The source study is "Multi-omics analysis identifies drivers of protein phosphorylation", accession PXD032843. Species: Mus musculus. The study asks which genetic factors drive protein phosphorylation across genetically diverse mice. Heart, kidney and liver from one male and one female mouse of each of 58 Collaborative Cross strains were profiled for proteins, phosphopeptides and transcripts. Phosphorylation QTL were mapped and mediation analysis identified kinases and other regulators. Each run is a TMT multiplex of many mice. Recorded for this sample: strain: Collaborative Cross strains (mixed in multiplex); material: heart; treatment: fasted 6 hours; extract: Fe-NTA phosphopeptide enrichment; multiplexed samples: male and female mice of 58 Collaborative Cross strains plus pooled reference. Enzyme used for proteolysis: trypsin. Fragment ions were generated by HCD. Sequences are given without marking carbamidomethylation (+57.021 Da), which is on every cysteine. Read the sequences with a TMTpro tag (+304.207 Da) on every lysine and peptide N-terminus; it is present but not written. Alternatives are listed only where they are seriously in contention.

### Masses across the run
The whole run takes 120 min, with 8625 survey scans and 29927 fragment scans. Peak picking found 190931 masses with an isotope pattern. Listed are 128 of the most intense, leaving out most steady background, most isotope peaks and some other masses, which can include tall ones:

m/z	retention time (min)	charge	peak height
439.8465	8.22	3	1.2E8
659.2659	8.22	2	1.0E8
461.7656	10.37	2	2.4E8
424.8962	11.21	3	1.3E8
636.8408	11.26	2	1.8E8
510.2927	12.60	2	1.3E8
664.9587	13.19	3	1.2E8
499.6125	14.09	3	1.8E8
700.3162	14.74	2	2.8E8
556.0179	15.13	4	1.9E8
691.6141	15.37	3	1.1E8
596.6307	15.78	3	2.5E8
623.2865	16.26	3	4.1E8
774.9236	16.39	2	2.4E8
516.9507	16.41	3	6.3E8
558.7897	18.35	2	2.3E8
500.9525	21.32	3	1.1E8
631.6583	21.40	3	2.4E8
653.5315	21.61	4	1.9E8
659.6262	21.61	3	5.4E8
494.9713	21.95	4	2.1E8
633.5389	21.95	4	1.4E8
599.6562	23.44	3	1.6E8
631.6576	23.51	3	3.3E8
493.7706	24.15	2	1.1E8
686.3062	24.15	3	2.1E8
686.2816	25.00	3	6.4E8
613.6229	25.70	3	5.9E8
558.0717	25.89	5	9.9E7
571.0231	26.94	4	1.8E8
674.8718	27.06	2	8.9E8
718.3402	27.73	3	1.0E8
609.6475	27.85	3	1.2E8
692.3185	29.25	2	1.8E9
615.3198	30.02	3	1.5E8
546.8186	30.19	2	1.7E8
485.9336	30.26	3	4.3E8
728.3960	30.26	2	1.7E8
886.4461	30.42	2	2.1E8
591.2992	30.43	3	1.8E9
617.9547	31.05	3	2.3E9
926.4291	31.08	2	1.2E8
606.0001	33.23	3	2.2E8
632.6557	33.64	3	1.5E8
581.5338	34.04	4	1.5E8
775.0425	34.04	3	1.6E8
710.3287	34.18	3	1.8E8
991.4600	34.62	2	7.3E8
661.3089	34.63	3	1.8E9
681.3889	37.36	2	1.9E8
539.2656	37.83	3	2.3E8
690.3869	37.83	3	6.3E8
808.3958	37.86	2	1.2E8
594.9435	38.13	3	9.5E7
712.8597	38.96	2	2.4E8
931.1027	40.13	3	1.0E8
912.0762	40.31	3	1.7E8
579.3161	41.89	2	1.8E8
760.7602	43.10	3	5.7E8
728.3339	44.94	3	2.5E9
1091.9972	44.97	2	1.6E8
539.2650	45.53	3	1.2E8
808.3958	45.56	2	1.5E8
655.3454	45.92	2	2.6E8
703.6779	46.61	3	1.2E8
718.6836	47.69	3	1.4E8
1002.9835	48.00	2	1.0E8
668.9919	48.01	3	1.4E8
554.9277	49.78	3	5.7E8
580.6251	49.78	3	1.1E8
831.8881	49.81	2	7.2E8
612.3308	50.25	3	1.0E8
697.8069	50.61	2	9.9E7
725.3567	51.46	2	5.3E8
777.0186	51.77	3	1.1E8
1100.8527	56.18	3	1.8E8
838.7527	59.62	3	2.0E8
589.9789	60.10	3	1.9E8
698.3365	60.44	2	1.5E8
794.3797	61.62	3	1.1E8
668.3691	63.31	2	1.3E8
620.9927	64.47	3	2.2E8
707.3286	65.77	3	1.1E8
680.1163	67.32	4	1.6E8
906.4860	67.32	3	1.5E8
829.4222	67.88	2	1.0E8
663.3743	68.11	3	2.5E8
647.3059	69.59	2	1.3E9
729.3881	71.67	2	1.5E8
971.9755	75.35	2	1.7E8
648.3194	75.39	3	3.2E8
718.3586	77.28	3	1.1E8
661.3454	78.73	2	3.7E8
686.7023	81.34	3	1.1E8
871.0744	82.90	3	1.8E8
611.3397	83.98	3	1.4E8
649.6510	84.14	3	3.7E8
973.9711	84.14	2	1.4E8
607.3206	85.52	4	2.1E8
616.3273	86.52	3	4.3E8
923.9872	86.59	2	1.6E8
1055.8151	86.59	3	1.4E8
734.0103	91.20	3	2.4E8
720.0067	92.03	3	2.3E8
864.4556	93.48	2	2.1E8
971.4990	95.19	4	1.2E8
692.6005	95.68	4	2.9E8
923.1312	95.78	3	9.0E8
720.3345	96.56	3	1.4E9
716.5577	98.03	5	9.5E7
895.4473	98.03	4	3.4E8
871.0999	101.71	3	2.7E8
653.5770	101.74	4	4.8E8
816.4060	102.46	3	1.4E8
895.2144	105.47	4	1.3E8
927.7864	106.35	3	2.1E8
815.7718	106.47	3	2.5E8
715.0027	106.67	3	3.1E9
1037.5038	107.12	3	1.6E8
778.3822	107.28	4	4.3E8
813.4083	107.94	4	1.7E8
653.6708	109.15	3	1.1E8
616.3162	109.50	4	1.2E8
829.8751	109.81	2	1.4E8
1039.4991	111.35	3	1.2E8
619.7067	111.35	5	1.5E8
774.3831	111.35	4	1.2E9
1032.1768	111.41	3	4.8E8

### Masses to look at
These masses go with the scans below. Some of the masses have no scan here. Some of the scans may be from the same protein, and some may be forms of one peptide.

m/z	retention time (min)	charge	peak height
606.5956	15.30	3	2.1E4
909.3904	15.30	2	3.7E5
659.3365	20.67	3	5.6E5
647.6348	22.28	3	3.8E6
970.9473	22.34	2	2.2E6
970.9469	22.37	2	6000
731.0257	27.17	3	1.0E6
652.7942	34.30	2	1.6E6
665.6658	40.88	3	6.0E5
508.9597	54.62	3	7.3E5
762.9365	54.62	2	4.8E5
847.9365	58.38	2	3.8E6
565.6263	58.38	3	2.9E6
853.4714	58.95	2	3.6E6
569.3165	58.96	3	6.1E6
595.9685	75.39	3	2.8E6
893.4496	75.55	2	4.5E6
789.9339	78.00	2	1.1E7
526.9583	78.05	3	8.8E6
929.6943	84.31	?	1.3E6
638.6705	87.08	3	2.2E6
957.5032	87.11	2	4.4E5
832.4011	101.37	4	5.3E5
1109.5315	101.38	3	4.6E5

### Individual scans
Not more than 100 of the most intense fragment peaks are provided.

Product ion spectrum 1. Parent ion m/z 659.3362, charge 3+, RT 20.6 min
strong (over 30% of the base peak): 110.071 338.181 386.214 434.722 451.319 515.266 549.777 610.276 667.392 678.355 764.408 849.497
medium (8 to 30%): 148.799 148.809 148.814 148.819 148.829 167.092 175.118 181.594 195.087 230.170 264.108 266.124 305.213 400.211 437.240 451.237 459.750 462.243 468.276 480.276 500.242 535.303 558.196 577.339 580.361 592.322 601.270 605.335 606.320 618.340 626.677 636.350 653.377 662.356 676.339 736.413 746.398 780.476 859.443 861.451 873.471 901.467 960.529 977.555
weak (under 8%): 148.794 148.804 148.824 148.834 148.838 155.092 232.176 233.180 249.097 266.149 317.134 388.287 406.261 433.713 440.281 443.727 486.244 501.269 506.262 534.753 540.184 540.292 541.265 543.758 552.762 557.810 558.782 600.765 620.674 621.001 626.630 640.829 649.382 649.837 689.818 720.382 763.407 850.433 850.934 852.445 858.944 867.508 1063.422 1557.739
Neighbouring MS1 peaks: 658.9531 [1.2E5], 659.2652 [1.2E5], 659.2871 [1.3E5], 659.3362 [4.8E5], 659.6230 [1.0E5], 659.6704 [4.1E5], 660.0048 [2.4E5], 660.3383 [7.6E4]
Assignment: TETQHQS[Phospho]LSEK (prob. 99%)
From: Xin actin-binding repeat-containing protein 2 (Xirp2, Q4U4S6)
Labelled peaks: b4 = 764.408; imm(H) = 110.071; b7-H3PO4++ = 549.777; y3 = 667.392; y5-H3PO4 = 849.497; y1 = 451.319; b6++ = 515.266; b5++ = 451.237; precursor-H3PO4+++ = 626.677; b3 = 636.350; y2 = 580.361; y4 = 780.476; b5 = 901.467; b2 = 535.303; cleaved tag = 305.213; b4-H2O = 746.398; a4 = 736.413; y6-H3PO4 = 977.555; a5 = 873.471; int. QH = 266.124; b8-H3PO4++ = 606.320; b3-H2O = 618.340; y7-H3PO4++ = 557.810; b1 = 406.261; b6-H2O++ = 506.262; y3-H2O = 649.382; b9-H3PO4++ = 649.837; b9-H2O++ = 689.818

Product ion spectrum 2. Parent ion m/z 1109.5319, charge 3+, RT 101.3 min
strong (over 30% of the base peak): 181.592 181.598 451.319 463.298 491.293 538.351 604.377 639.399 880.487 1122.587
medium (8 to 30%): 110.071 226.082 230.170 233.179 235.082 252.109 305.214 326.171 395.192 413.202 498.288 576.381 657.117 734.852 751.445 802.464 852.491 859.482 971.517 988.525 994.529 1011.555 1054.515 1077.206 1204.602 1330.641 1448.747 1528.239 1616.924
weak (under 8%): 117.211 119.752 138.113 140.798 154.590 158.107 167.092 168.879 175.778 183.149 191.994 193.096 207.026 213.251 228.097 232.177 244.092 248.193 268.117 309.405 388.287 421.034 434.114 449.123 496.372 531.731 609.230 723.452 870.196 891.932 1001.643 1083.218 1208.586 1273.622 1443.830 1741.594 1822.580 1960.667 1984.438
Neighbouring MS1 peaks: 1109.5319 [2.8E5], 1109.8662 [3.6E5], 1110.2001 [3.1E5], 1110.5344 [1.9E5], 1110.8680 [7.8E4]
Assignment: WIFENQPLDSINHGS[Phospho]TDEGYTSK (prob. 90%); alternatively WIFENQPLDSINHGST[Phospho]DEGYTSK (prob. 5%)
Positional isomers that this scan does not fully resolve.
From: Xin actin-binding repeat-containing protein 2 (Xirp2, Q4U4S6)
Labelled peaks (first sequence): b1 = 491.293; b2 = 604.377; y2 = 538.351; b6 = 1122.587; y3 = 639.399; a1 = 463.298; y1 = 451.319; b4 = 880.487; cleaved tag = 305.214; b5 = 994.529; y5 = 859.482; y10-H3PO4 = 1330.641; b3 = 751.445; imm(H) = 110.071; y6 = 988.525; a2 = 576.381; a4 = 852.491; int. PLD = 326.171; y8 = 1204.602; int. PLDS = 413.202; y4 = 802.464; int. EN-H2O = 226.082; int. NH = 252.109; y9-H3PO4 = 1273.622; a3 = 723.452; int. EN = 244.092

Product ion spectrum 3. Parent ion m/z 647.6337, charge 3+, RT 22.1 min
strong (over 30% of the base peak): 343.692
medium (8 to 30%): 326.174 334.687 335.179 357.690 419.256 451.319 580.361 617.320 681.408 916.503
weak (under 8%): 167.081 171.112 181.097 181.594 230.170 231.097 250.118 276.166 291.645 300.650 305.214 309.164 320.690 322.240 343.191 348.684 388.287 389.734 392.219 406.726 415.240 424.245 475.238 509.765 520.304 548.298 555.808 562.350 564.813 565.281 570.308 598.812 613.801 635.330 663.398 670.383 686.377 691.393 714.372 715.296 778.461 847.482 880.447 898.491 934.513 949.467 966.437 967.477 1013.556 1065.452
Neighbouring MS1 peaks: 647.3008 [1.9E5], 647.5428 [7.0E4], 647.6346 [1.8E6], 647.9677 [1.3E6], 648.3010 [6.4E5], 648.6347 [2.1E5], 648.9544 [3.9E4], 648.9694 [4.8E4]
Assignment: NES[Phospho]PPSS[Phospho]PTEK (prob. 98%)
From: Xin actin-binding repeat-containing protein 2 (Xirp2, Q4U4S6)
Labelled peaks: b3-H3PO4 = 617.320; y1 = 451.319; y2 = 580.361; b1 = 419.256; y3 = 681.408; y4 = 778.461; b4-H3PO4 = 714.372; y5-H3PO4 = 847.482; y5-H3PO4++ = 424.245; cleaved tag = 305.214; y4++ = 389.734; b2 = 548.298; y2-H2O = 562.350; y6-H3PO4 = 934.513; y8-H3PO4++ = 564.813; y3-H2O = 663.398; b7-H3PO4 = 1065.452; y7++ = 565.281; b3 = 715.296; a2 = 520.304; y8++ = 613.801

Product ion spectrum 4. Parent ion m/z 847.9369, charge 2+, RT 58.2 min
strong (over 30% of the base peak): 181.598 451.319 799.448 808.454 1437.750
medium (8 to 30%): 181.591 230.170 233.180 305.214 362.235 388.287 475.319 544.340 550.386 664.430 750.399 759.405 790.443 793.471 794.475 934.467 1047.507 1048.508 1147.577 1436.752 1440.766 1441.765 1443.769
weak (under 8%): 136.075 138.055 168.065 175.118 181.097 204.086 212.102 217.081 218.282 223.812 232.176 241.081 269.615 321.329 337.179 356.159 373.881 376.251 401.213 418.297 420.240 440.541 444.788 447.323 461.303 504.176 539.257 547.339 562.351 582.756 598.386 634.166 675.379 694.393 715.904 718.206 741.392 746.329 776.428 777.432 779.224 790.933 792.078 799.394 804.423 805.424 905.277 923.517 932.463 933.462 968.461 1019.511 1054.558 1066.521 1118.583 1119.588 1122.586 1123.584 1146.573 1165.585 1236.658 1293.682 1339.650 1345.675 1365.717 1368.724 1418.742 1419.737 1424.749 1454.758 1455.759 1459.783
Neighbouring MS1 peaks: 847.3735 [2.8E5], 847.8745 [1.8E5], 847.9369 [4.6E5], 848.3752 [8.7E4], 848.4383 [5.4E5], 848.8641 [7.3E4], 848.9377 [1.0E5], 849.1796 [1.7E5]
Assignment: GIS[Phospho]MEENVK (prob. 99%)
From: Xin actin-binding repeat-containing protein 2 (Xirp2, Q4U4S6)
Labelled peaks: y1 = 451.319; b1 = 362.235; cleaved tag = 305.214; b3-H3PO4 = 544.340; b2 = 475.319; y3 = 664.430; b7-H3PO4 = 1047.507; y2 = 550.386; y4 = 793.471; a2 = 447.323; b5-H3PO4 = 804.423; b4-H3PO4 = 675.379; b6-H3PO4 = 933.462; b8-H3PO4 = 1146.573

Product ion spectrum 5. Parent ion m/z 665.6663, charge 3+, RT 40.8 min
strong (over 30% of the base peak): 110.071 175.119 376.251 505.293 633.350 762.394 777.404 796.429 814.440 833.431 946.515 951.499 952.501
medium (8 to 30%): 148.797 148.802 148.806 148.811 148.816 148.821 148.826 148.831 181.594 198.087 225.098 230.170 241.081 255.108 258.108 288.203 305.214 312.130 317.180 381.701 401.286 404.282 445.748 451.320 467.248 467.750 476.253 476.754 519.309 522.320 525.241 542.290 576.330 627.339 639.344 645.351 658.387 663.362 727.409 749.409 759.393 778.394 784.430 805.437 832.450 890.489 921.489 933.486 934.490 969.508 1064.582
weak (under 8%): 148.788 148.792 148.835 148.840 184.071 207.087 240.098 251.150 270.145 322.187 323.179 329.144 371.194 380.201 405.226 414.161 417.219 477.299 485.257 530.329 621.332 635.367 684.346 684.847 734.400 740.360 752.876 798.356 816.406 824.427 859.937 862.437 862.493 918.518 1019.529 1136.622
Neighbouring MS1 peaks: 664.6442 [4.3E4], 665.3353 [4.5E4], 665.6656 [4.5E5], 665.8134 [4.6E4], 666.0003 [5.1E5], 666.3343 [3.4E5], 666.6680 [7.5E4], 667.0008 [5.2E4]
Assignment: AEQEAIHSS[Phospho]QEIIR (prob. 95%)
From: Xin actin-binding repeat-containing protein 2 (Xirp2, Q4U4S6)
Labelled peaks: b5 = 833.431; imm(H) = 110.071; b4 = 762.394; y7-H3PO4 = 814.440; b3 = 633.350; b6 = 946.515; b2 = 505.293; y8-H3PO4 isotope = 952.501; y1 = 175.119; y8-H3PO4 = 951.499; b1 = 376.251; y6-H3PO4 = 727.409; y5 = 658.387; y3 = 401.286; y8++ = 525.241; cleaved tag = 305.214; int. HS = 225.098; y2 = 288.203; y8-H3PO4++ = 476.253; int. EQ = 258.108; a5 = 805.437; b7++ = 542.290; y9-H3PO4 = 1064.582; a6 = 918.518; a4 = 734.400; y4 = 530.329; int. EQ-H2O = 240.098; b10-H3PO4++ isotope = 684.847; b10-H3PO4++ = 684.346; int. IH = 251.150; int. QEA = 329.144; int. HS-H2O = 207.087; a2 = 477.299; int. AIH = 322.187; b5-NH3 = 816.406; int. QEI = 371.194

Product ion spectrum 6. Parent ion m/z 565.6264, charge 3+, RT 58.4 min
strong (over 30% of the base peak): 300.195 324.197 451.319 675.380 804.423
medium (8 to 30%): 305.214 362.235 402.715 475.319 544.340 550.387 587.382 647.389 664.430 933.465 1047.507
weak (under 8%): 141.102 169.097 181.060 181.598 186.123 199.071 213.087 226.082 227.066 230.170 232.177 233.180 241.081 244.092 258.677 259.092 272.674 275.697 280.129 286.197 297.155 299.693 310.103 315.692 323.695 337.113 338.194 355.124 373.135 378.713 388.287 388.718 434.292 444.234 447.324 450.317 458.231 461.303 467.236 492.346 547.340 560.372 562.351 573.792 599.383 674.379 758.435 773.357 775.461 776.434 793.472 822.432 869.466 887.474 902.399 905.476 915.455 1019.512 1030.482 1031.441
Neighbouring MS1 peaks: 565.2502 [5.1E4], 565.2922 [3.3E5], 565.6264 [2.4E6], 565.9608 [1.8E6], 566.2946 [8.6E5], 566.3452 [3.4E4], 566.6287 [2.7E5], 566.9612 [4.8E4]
Same neutral mass as scan 4, in a different charge state and at about the same time. The peaks in common include scan 4's b1, b2, y1, y2, y3 and y4.
Assignment: GIS[Phospho]MEENVK (prob. 99%)
From: Xin actin-binding repeat-containing protein 2 (Xirp2, Q4U4S6)
Labelled peaks: y1 = 451.319; b4-H3PO4 = 675.380; b5-H3PO4 = 804.423; b3-H3PO4 = 544.340; y2 = 550.387; b2 = 475.319; y3 = 664.430; b6-H3PO4 = 933.465; b1 = 362.235; b7-H3PO4 = 1047.507; cleaved tag = 305.214; int. EN-H2O = 226.082; int. EE-H2O = 241.081; a2 = 447.324; b5 = 902.399; y4 = 793.472; int. EE = 259.092; int. EN = 244.092; int. EEN-H2O = 355.124; y4-H2O = 775.461; b6 = 1031.441; b4 = 773.357; y1-NH3 = 434.292; y2++ = 275.697; int. EEN = 373.135

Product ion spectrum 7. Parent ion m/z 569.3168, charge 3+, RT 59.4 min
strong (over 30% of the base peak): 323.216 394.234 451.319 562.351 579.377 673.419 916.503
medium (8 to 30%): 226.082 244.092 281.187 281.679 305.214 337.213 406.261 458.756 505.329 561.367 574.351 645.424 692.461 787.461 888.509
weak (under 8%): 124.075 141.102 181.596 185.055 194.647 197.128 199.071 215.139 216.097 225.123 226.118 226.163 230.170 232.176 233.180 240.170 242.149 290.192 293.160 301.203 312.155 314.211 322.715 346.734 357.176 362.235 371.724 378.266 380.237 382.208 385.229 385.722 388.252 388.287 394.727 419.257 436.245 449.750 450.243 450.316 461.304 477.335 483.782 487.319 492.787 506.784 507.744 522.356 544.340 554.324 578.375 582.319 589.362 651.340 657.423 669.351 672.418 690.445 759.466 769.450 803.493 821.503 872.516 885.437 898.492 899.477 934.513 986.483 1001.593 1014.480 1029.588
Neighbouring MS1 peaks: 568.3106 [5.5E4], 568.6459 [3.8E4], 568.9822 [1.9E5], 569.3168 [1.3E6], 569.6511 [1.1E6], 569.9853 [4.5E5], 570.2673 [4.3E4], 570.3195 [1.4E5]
Assignment: TVS[Phospho]VNEIQK (prob. 99%)
From: Xin actin-binding repeat-containing protein 2 (Xirp2, Q4U4S6)
Labelled peaks: y2 = 579.377; y1 = 451.319; b4-H3PO4 = 673.419; b6-H3PO4 = 916.503; y2-NH3 = 562.351; b5-H3PO4 = 787.461; b3-H3PO4 = 574.351; b1 = 406.261; b2 = 505.329; y3 = 692.461; y2-H2O = 561.367; cleaved tag = 305.214; int. NE = 244.092; y2-NH3++ = 281.679; int. NE-H2O = 226.082; b6 = 1014.480; b5 = 885.437; int. NE-CO = 216.097; y2++ = 290.192; y1++ = 226.163; b7-H3PO4 = 1029.588; b2-H2O = 487.319; int. IQ = 242.149; y4 = 821.503; a2 = 477.335; y3++ = 346.734; a1 = 378.266; a6 = 986.483; y4-H2O = 803.493; int. NEI = 357.176

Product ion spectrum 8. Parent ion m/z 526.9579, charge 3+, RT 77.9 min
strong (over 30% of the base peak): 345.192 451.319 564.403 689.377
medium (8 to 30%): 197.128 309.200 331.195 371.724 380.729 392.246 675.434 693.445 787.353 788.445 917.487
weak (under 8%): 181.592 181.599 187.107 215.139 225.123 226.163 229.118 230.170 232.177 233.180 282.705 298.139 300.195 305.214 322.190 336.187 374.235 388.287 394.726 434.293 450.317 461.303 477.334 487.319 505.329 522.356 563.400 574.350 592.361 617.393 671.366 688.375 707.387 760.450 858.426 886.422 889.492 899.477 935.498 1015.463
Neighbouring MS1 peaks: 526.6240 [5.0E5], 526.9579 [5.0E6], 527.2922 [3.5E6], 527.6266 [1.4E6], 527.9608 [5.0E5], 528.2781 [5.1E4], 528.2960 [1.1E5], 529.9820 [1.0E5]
Assignment: SLS[Phospho]DVEIK (prob. 99%)
From: Xin actin-binding repeat-containing protein 2 (Xirp2, Q4U4S6)
Labelled peaks: y1 = 451.319; b4-H3PO4 = 689.377; y2 = 564.403; b6-H3PO4 = 917.487; b5-H3PO4 = 788.445; y3 = 693.445; b1 = 392.246; b4 = 787.353; y3-H2O = 675.434; cleaved tag = 305.214; b3-H3PO4 = 574.350; b2 = 505.329; b5 = 886.422; y2++ = 282.705; b6 = 1015.463; y1++ = 226.163; a5 = 858.426; int. VE = 229.118; a2 = 477.334; b2-H2O = 487.319; y1-NH3 = 434.293

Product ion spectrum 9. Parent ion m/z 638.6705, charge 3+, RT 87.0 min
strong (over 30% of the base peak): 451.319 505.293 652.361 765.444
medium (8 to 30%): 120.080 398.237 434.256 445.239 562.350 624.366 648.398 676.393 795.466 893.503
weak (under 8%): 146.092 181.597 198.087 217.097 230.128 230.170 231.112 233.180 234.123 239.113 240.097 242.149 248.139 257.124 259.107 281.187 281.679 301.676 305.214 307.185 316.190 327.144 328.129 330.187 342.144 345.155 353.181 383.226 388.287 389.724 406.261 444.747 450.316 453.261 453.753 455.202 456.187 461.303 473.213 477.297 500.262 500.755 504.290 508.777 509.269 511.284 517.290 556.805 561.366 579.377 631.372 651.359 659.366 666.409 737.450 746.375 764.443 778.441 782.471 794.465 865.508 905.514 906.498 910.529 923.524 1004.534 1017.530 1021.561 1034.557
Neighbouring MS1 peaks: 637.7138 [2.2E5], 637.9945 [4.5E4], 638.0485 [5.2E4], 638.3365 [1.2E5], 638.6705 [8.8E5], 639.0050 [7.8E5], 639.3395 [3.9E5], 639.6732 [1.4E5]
Assignment: EAFLQQFS[Phospho]QK (prob. 99%)
From: Xin actin-binding repeat-containing protein 2 (Xirp2, Q4U4S6)
Labelled peaks: b3 = 652.361; b4 = 765.444; b2 = 505.293; y1 = 451.319; imm(F) = 120.080; y4-H3PO4 = 795.466; y3-H3PO4 = 648.398; b5 = 893.503; a3 = 624.366; b1 = 434.256; y4-H3PO4++ = 398.237; y2-NH3 = 562.350; y2 = 579.377; a4 = 737.450; cleaved tag = 305.214; int. LQ = 242.149; b6 = 1021.561; y3 = 746.375; a5 = 865.508; int. QQ = 257.124; y5-H3PO4 = 923.524; a2 = 477.297; a1 = 406.261; y2-NH3++ = 281.679; b6-NH3 = 1004.534; y2-H2O = 561.366

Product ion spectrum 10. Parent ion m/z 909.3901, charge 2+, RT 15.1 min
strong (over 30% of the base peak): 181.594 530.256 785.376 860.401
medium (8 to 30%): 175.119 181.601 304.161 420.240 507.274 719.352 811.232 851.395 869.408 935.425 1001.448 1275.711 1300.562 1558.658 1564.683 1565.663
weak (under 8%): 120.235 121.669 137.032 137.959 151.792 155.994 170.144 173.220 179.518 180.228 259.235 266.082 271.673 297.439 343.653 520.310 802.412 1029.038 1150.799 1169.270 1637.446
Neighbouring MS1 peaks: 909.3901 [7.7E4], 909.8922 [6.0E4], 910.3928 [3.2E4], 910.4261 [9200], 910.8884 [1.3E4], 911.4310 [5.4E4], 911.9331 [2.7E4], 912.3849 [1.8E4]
Assignment: DSPDTDSVS[Phospho]PEER (prob. 85%); alternatively DSPDTDS[Phospho]VSPEER (prob. 10%)
Positional isomers that this scan does not fully resolve.
From: Xin actin-binding repeat-containing protein 2 (Xirp2, Q4U4S6)
Labelled peaks (first sequence): precursor-H3PO4++ = 860.401; y4 = 530.256; y7-H3PO4 = 785.376; b1 = 420.240; y9-H3PO4 = 1001.448; y2 = 304.161; y12-H3PO4 = 1300.562; y1 = 175.119; b4 = 719.352; b6 = 935.425; b2 = 507.274

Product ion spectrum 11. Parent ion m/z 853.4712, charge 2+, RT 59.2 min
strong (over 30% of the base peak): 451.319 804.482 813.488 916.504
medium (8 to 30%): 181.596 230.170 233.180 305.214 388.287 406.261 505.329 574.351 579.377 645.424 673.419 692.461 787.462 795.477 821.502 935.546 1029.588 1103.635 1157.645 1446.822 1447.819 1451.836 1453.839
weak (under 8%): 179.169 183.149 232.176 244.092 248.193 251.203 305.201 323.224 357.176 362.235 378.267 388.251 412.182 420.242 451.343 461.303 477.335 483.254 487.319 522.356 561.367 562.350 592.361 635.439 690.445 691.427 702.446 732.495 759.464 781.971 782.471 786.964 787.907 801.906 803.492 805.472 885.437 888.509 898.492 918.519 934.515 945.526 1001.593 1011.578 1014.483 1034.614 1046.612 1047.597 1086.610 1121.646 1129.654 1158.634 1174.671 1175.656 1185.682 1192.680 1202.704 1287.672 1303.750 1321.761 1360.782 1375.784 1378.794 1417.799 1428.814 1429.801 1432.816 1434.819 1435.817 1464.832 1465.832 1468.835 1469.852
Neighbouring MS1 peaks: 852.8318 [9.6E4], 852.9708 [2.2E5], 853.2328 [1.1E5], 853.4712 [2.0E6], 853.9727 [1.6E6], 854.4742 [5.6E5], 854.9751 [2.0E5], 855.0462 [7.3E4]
Same neutral mass as scan 7, at another charge and at about the same time. Recurring here: that scan's b1, b2, b5, b6, y1, y2, y3 and y4.
Assignment: TVS[Phospho]VNEIQK (prob. 99%)
From: Xin actin-binding repeat-containing protein 2 (Xirp2, Q4U4S6)
Labelled peaks: precursor-H3PO4++ = 804.482; y1 = 451.319; b6-H3PO4 = 916.504; b1 = 406.261; y2 = 579.377; b3-H3PO4 = 574.351; b7-H3PO4 = 1029.588; cleaved tag = 305.214; y3 = 692.461; b4-H3PO4 = 673.419; y5 = 935.546; b5-H3PO4 = 787.462; b8-H3PO4 = 1157.645; y7-H3PO4 = 1103.635; y4 = 821.502; b2 = 505.329; y8-H3PO4 = 1202.704; y2-NH3 = 562.350; a1 = 378.267; y6 = 1034.614; b2-H2O = 487.319; y2-H2O = 561.367; b6 = 1014.483; a2 = 477.335; int. NE = 244.092; y4-H2O = 803.492; int. NEI = 357.176; y5-NH3 = 918.519; b5 = 885.437

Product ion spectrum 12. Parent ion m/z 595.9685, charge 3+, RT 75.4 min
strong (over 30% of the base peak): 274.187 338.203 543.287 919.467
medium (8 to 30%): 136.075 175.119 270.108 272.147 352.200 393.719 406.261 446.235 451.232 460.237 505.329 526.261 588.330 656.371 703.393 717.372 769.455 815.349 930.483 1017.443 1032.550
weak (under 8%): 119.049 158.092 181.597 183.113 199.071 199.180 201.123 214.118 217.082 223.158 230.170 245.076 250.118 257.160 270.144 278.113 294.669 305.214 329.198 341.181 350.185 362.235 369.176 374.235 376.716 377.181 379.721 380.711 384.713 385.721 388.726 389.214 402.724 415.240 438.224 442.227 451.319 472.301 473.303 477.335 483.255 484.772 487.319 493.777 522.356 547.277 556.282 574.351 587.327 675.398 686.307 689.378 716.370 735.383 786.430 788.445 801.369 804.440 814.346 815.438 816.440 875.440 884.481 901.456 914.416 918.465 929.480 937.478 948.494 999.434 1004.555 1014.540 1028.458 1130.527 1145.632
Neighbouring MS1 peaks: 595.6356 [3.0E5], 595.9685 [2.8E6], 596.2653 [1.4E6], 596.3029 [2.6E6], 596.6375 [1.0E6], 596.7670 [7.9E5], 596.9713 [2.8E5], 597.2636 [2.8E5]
Assignment: TVS[Phospho]ETDIIPGDVR (prob. 99%)
From: Xin actin-binding repeat-containing protein 2 (Xirp2, Q4U4S6)
Labelled peaks: y5 = 543.287; y2 = 274.187; b6-H3PO4 = 919.467; y6 = 656.371; y5++ = 272.147; b6 = 1017.443; b4-H3PO4 = 703.393; b1 = 406.261; b7-H3PO4 = 1032.550; y1 = 175.119; b2 = 505.329; y7 = 769.455; y4 = 446.235; int. PGD = 270.108; y5-NH3 = 526.261; b3-H3PO4 = 574.351; y8 = 884.481; b5-H3PO4 = 804.440; y7-NH3++ = 376.716; cleaved tag = 305.214; int. PGDV = 369.176; int. TD = 217.082; y2-NH3 = 257.160; b6-H2O = 999.434; b2-H2O = 487.319; y3 = 389.214; int. TD-H2O = 199.071; b7 = 1130.527; a2 = 477.335; b8-H3PO4 = 1145.632; y1-NH3 = 158.092; b4 = 801.369

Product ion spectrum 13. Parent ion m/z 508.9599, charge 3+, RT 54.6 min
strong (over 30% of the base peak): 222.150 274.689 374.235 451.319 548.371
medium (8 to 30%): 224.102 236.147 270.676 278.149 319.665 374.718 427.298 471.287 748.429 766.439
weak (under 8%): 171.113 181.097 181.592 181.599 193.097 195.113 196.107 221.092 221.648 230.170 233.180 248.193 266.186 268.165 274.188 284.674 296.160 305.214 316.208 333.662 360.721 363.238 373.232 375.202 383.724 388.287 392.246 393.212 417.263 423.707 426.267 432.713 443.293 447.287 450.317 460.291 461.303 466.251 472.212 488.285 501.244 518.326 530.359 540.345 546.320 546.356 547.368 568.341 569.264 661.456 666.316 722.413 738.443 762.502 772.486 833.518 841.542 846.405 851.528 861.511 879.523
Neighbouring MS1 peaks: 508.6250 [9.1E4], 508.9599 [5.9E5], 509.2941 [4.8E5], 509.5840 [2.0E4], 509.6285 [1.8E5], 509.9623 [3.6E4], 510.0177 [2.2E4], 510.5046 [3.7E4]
Assignment: S[Phospho]PPPTLPK (prob. 99%)
From: Xin actin-binding repeat-containing protein 2 (Xirp2, Q4U4S6)
Labelled peaks: y2 = 548.371; y1 = 451.319; y2++ = 274.689; b2-H3PO4 = 471.287; b5-H3PO4 = 766.439; int. PPT-H2O = 278.149; cleaved tag = 305.214; b5-H2O = 846.405; b1 = 472.212; b3 = 666.316; y3 = 661.456; b3-H3PO4 = 568.341; b6-H3PO4 = 879.523; b2 = 569.264; y4 = 762.502; int. PPPT = 393.212; int. PPT = 296.160; y5-H2O = 841.542; int. PP = 195.113; y7-H2O++ = 518.326; y2-H2O = 530.359

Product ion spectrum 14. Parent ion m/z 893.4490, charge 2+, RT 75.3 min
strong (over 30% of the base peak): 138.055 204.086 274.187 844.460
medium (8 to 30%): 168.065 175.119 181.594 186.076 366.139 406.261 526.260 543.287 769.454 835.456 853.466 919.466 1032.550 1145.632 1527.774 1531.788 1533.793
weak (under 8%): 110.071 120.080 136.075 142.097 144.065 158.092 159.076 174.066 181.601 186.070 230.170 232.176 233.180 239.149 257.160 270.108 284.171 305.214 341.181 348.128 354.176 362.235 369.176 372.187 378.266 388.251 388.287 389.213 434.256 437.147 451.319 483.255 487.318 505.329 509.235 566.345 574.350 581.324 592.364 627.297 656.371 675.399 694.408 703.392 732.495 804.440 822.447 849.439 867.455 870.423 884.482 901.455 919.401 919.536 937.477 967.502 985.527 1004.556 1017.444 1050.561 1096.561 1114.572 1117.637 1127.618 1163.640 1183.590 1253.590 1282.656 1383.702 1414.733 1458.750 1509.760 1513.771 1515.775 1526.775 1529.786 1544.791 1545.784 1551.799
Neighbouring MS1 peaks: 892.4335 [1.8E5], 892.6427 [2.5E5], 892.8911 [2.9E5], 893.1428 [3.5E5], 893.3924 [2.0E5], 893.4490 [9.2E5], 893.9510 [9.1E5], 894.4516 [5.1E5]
The same neutral mass as scan 12, at another charge and at about the same time. The peaks in common include scan 12's b6, y1, y2, y3, y5, y6, y7 and y8.
Assignment: TVS[Phospho]ETDIIPGDVR (prob. 98%)
From: Xin actin-binding repeat-containing protein 2 (Xirp2, Q4U4S6)
Labelled peaks: y2 = 274.187; precursor-H3PO4++ = 844.460; y7 = 769.454; b6-H3PO4 = 919.466; y5 = 543.287; y1 = 175.119; b1 = 406.261; b7-H3PO4 = 1032.550; b8-H3PO4 = 1145.632; y5-NH3 = 526.260; b11-H3PO4 = 1414.733; b2 = 505.329; y9 = 985.527; b3-H3PO4 = 574.350; cleaved tag = 305.214; y2-NH3 = 257.160; int. PGD = 270.108; int. PGDV = 369.176; y12-H3PO4 = 1282.656; y6 = 656.371; y11-H3PO4 = 1183.590; y10 = 1114.572; b4-H3PO4 = 703.392; a1 = 378.266; b6 = 1017.444; y8-NH3 = 867.455; y8 = 884.482; y1-NH3 = 158.092; b2-H2O = 487.318; y3-NH3 = 372.187; y10-H2O = 1096.561; y3 = 389.213; b5-H3PO4 = 804.440

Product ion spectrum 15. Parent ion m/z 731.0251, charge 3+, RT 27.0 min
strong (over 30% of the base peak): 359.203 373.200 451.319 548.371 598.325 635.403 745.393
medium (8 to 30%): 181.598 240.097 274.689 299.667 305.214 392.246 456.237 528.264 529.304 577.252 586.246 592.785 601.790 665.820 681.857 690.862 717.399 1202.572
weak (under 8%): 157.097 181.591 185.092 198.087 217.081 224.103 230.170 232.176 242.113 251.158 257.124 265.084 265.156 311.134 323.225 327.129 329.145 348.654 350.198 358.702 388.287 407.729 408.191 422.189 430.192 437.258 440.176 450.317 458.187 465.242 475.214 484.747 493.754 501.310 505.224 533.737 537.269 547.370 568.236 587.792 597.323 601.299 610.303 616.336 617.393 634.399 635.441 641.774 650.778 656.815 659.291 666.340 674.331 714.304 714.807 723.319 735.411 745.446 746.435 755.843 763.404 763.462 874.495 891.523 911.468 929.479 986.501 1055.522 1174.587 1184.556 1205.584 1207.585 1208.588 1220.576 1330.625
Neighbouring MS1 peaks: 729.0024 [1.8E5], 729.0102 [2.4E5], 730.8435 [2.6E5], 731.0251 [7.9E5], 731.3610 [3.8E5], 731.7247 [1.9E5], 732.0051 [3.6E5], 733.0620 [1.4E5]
Assignment: SHS[Phospho]FPSGSEQQSPK (prob. 98%)
From: Xin actin-binding repeat-containing protein 2 (Xirp2, Q4U4S6)
Labelled peaks: y2 = 548.371; b4-H3PO4 = 745.393; b4-H3PO4++ = 373.200; y3 = 635.403; y1 = 451.319; b3-H3PO4 = 598.325; b3-H3PO4++ = 299.667; y2++ = 274.689; b2 = 529.304; b10-H3PO4++ = 665.820; b9-H3PO4++ = 601.790; cleaved tag = 305.214; b9-H3PO4 = 1202.572; int. PSGSEQ = 586.246; b1 = 392.246; b8-H2O++ = 577.252; y4 = 763.462; y4-NH3 = 746.435; b10++ = 714.807; b7-H3PO4++ = 493.754; b3++ = 348.654; b2++ = 265.156; b7-H3PO4 = 986.501; b8-H3PO4++ = 537.269; b6-H3PO4 = 929.479; b4++ = 422.189; b6-H3PO4++ = 465.242; int. PSGS = 329.145; y3-H2O = 617.393; a2 = 501.310; b9++ = 650.778; int. PSGSE = 458.187; int. PS = 185.092; int. PS-CO = 157.097; y5-H2O++ = 437.258; int. PSG-H2O = 224.103; y4-H2O = 745.446; y5-NH3 = 874.495; y5 = 891.523; int. PSG = 242.113; b9-H2O++ = 641.774; b6-H2O++ = 505.224; y10-NH3++ = 666.340; int. SE = 217.081; int. QQ = 257.124; b7-H2O++ = 533.737; b10-H3PO4 = 1330.625

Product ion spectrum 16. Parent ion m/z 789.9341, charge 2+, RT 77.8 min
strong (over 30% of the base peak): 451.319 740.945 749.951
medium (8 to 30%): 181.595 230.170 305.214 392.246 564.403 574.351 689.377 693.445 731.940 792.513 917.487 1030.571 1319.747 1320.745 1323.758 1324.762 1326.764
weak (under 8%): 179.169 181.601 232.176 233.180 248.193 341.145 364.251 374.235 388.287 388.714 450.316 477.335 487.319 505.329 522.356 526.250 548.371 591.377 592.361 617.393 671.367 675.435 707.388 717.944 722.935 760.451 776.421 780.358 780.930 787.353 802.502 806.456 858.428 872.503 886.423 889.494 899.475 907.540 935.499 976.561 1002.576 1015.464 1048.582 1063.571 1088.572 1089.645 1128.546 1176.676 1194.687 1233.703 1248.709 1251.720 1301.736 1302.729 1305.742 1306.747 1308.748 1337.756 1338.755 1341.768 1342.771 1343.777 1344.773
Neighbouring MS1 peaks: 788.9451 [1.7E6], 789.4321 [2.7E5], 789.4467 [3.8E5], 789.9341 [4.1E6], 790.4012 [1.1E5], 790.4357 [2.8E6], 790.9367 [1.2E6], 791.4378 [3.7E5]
The same neutral mass as scan 8, in a different charge state and at about the same time. Shared peaks include that scan's b1, b2, b4, b5, b6, y1, y2 and y3.
Assignment: SLS[Phospho]DVEIK (prob. 99%)
From: Xin actin-binding repeat-containing protein 2 (Xirp2, Q4U4S6)
Labelled peaks: precursor-H3PO4++ = 740.945; y1 = 451.319; b4-H3PO4 = 689.377; b6-H3PO4 = 917.487; y4 = 792.513; y2 = 564.403; b1 = 392.246; b7-H3PO4 = 1030.571; y3 = 693.445; cleaved tag = 305.214; b3-H3PO4 = 574.351; b2 = 505.329; y7-H3PO4 = 1089.645; y6-H3PO4 = 976.561; y5 = 907.540; b4 = 787.353; a2 = 477.335; y3-H2O = 675.435; a1 = 364.251; b6 = 1015.464; b2-H2O = 487.319; a5 = 858.428; b5 = 886.423; precursor-H2O++ = 780.930; b7 = 1128.546

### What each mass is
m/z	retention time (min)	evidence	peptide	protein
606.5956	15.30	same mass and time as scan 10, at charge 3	DSPDTDSVS[Phospho]PEER (site uncertain)	Xirp2
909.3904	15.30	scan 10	DSPDTDSVS[Phospho]PEER (site uncertain)	Xirp2
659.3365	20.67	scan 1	TETQHQS[Phospho]LSEK	Xirp2
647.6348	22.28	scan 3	NES[Phospho]PPSS[Phospho]PTEK	Xirp2
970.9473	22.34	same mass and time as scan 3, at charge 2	NES[Phospho]PPSS[Phospho]PTEK	Xirp2
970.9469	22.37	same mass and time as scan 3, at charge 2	NES[Phospho]PPSS[Phospho]PTEK	Xirp2
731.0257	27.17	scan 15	SHS[Phospho]FPSGSEQQSPK	Xirp2
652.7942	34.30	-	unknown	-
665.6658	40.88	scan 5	AEQEAIHSS[Phospho]QEIIR	Xirp2
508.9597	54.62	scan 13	S[Phospho]PPPTLPK	Xirp2
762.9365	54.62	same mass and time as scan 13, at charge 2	S[Phospho]PPPTLPK	Xirp2
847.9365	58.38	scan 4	GIS[Phospho]MEENVK	Xirp2
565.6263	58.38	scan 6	GIS[Phospho]MEENVK	Xirp2
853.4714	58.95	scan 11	TVS[Phospho]VNEIQK	Xirp2
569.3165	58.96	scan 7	TVS[Phospho]VNEIQK	Xirp2
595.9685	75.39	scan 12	TVS[Phospho]ETDIIPGDVR	Xirp2
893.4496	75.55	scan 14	TVS[Phospho]ETDIIPGDVR	Xirp2
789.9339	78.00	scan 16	SLS[Phospho]DVEIK	Xirp2
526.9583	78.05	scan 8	SLS[Phospho]DVEIK	Xirp2
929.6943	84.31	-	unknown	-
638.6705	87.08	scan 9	EAFLQQFS[Phospho]QK	Xirp2
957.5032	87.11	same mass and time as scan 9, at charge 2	EAFLQQFS[Phospho]QK	Xirp2
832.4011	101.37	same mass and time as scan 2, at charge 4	WIFENQPLDSINHGS[Phospho]TDEGYTSK (site uncertain)	Xirp2
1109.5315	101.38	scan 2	WIFENQPLDSINHGS[Phospho]TDEGYTSK (site uncertain)	Xirp2

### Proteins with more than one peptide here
- Scans 1, 2, 3, 4, 5, 6, 7, 8, 9, 10, 11, 12, 13, 14, 15 and 16: 12 peptides of Xin actin-binding repeat-containing protein 2 (Xirp2, Q4U4S6). These scans cover residues 63-76, 350-372, 565-573, 627-639, 1210-1218, 1574-1586, 2066-2076, 2132-2141, 2160-2167, 2190-2197, 2262-2275 and 2314-2324 of its 3784 residues.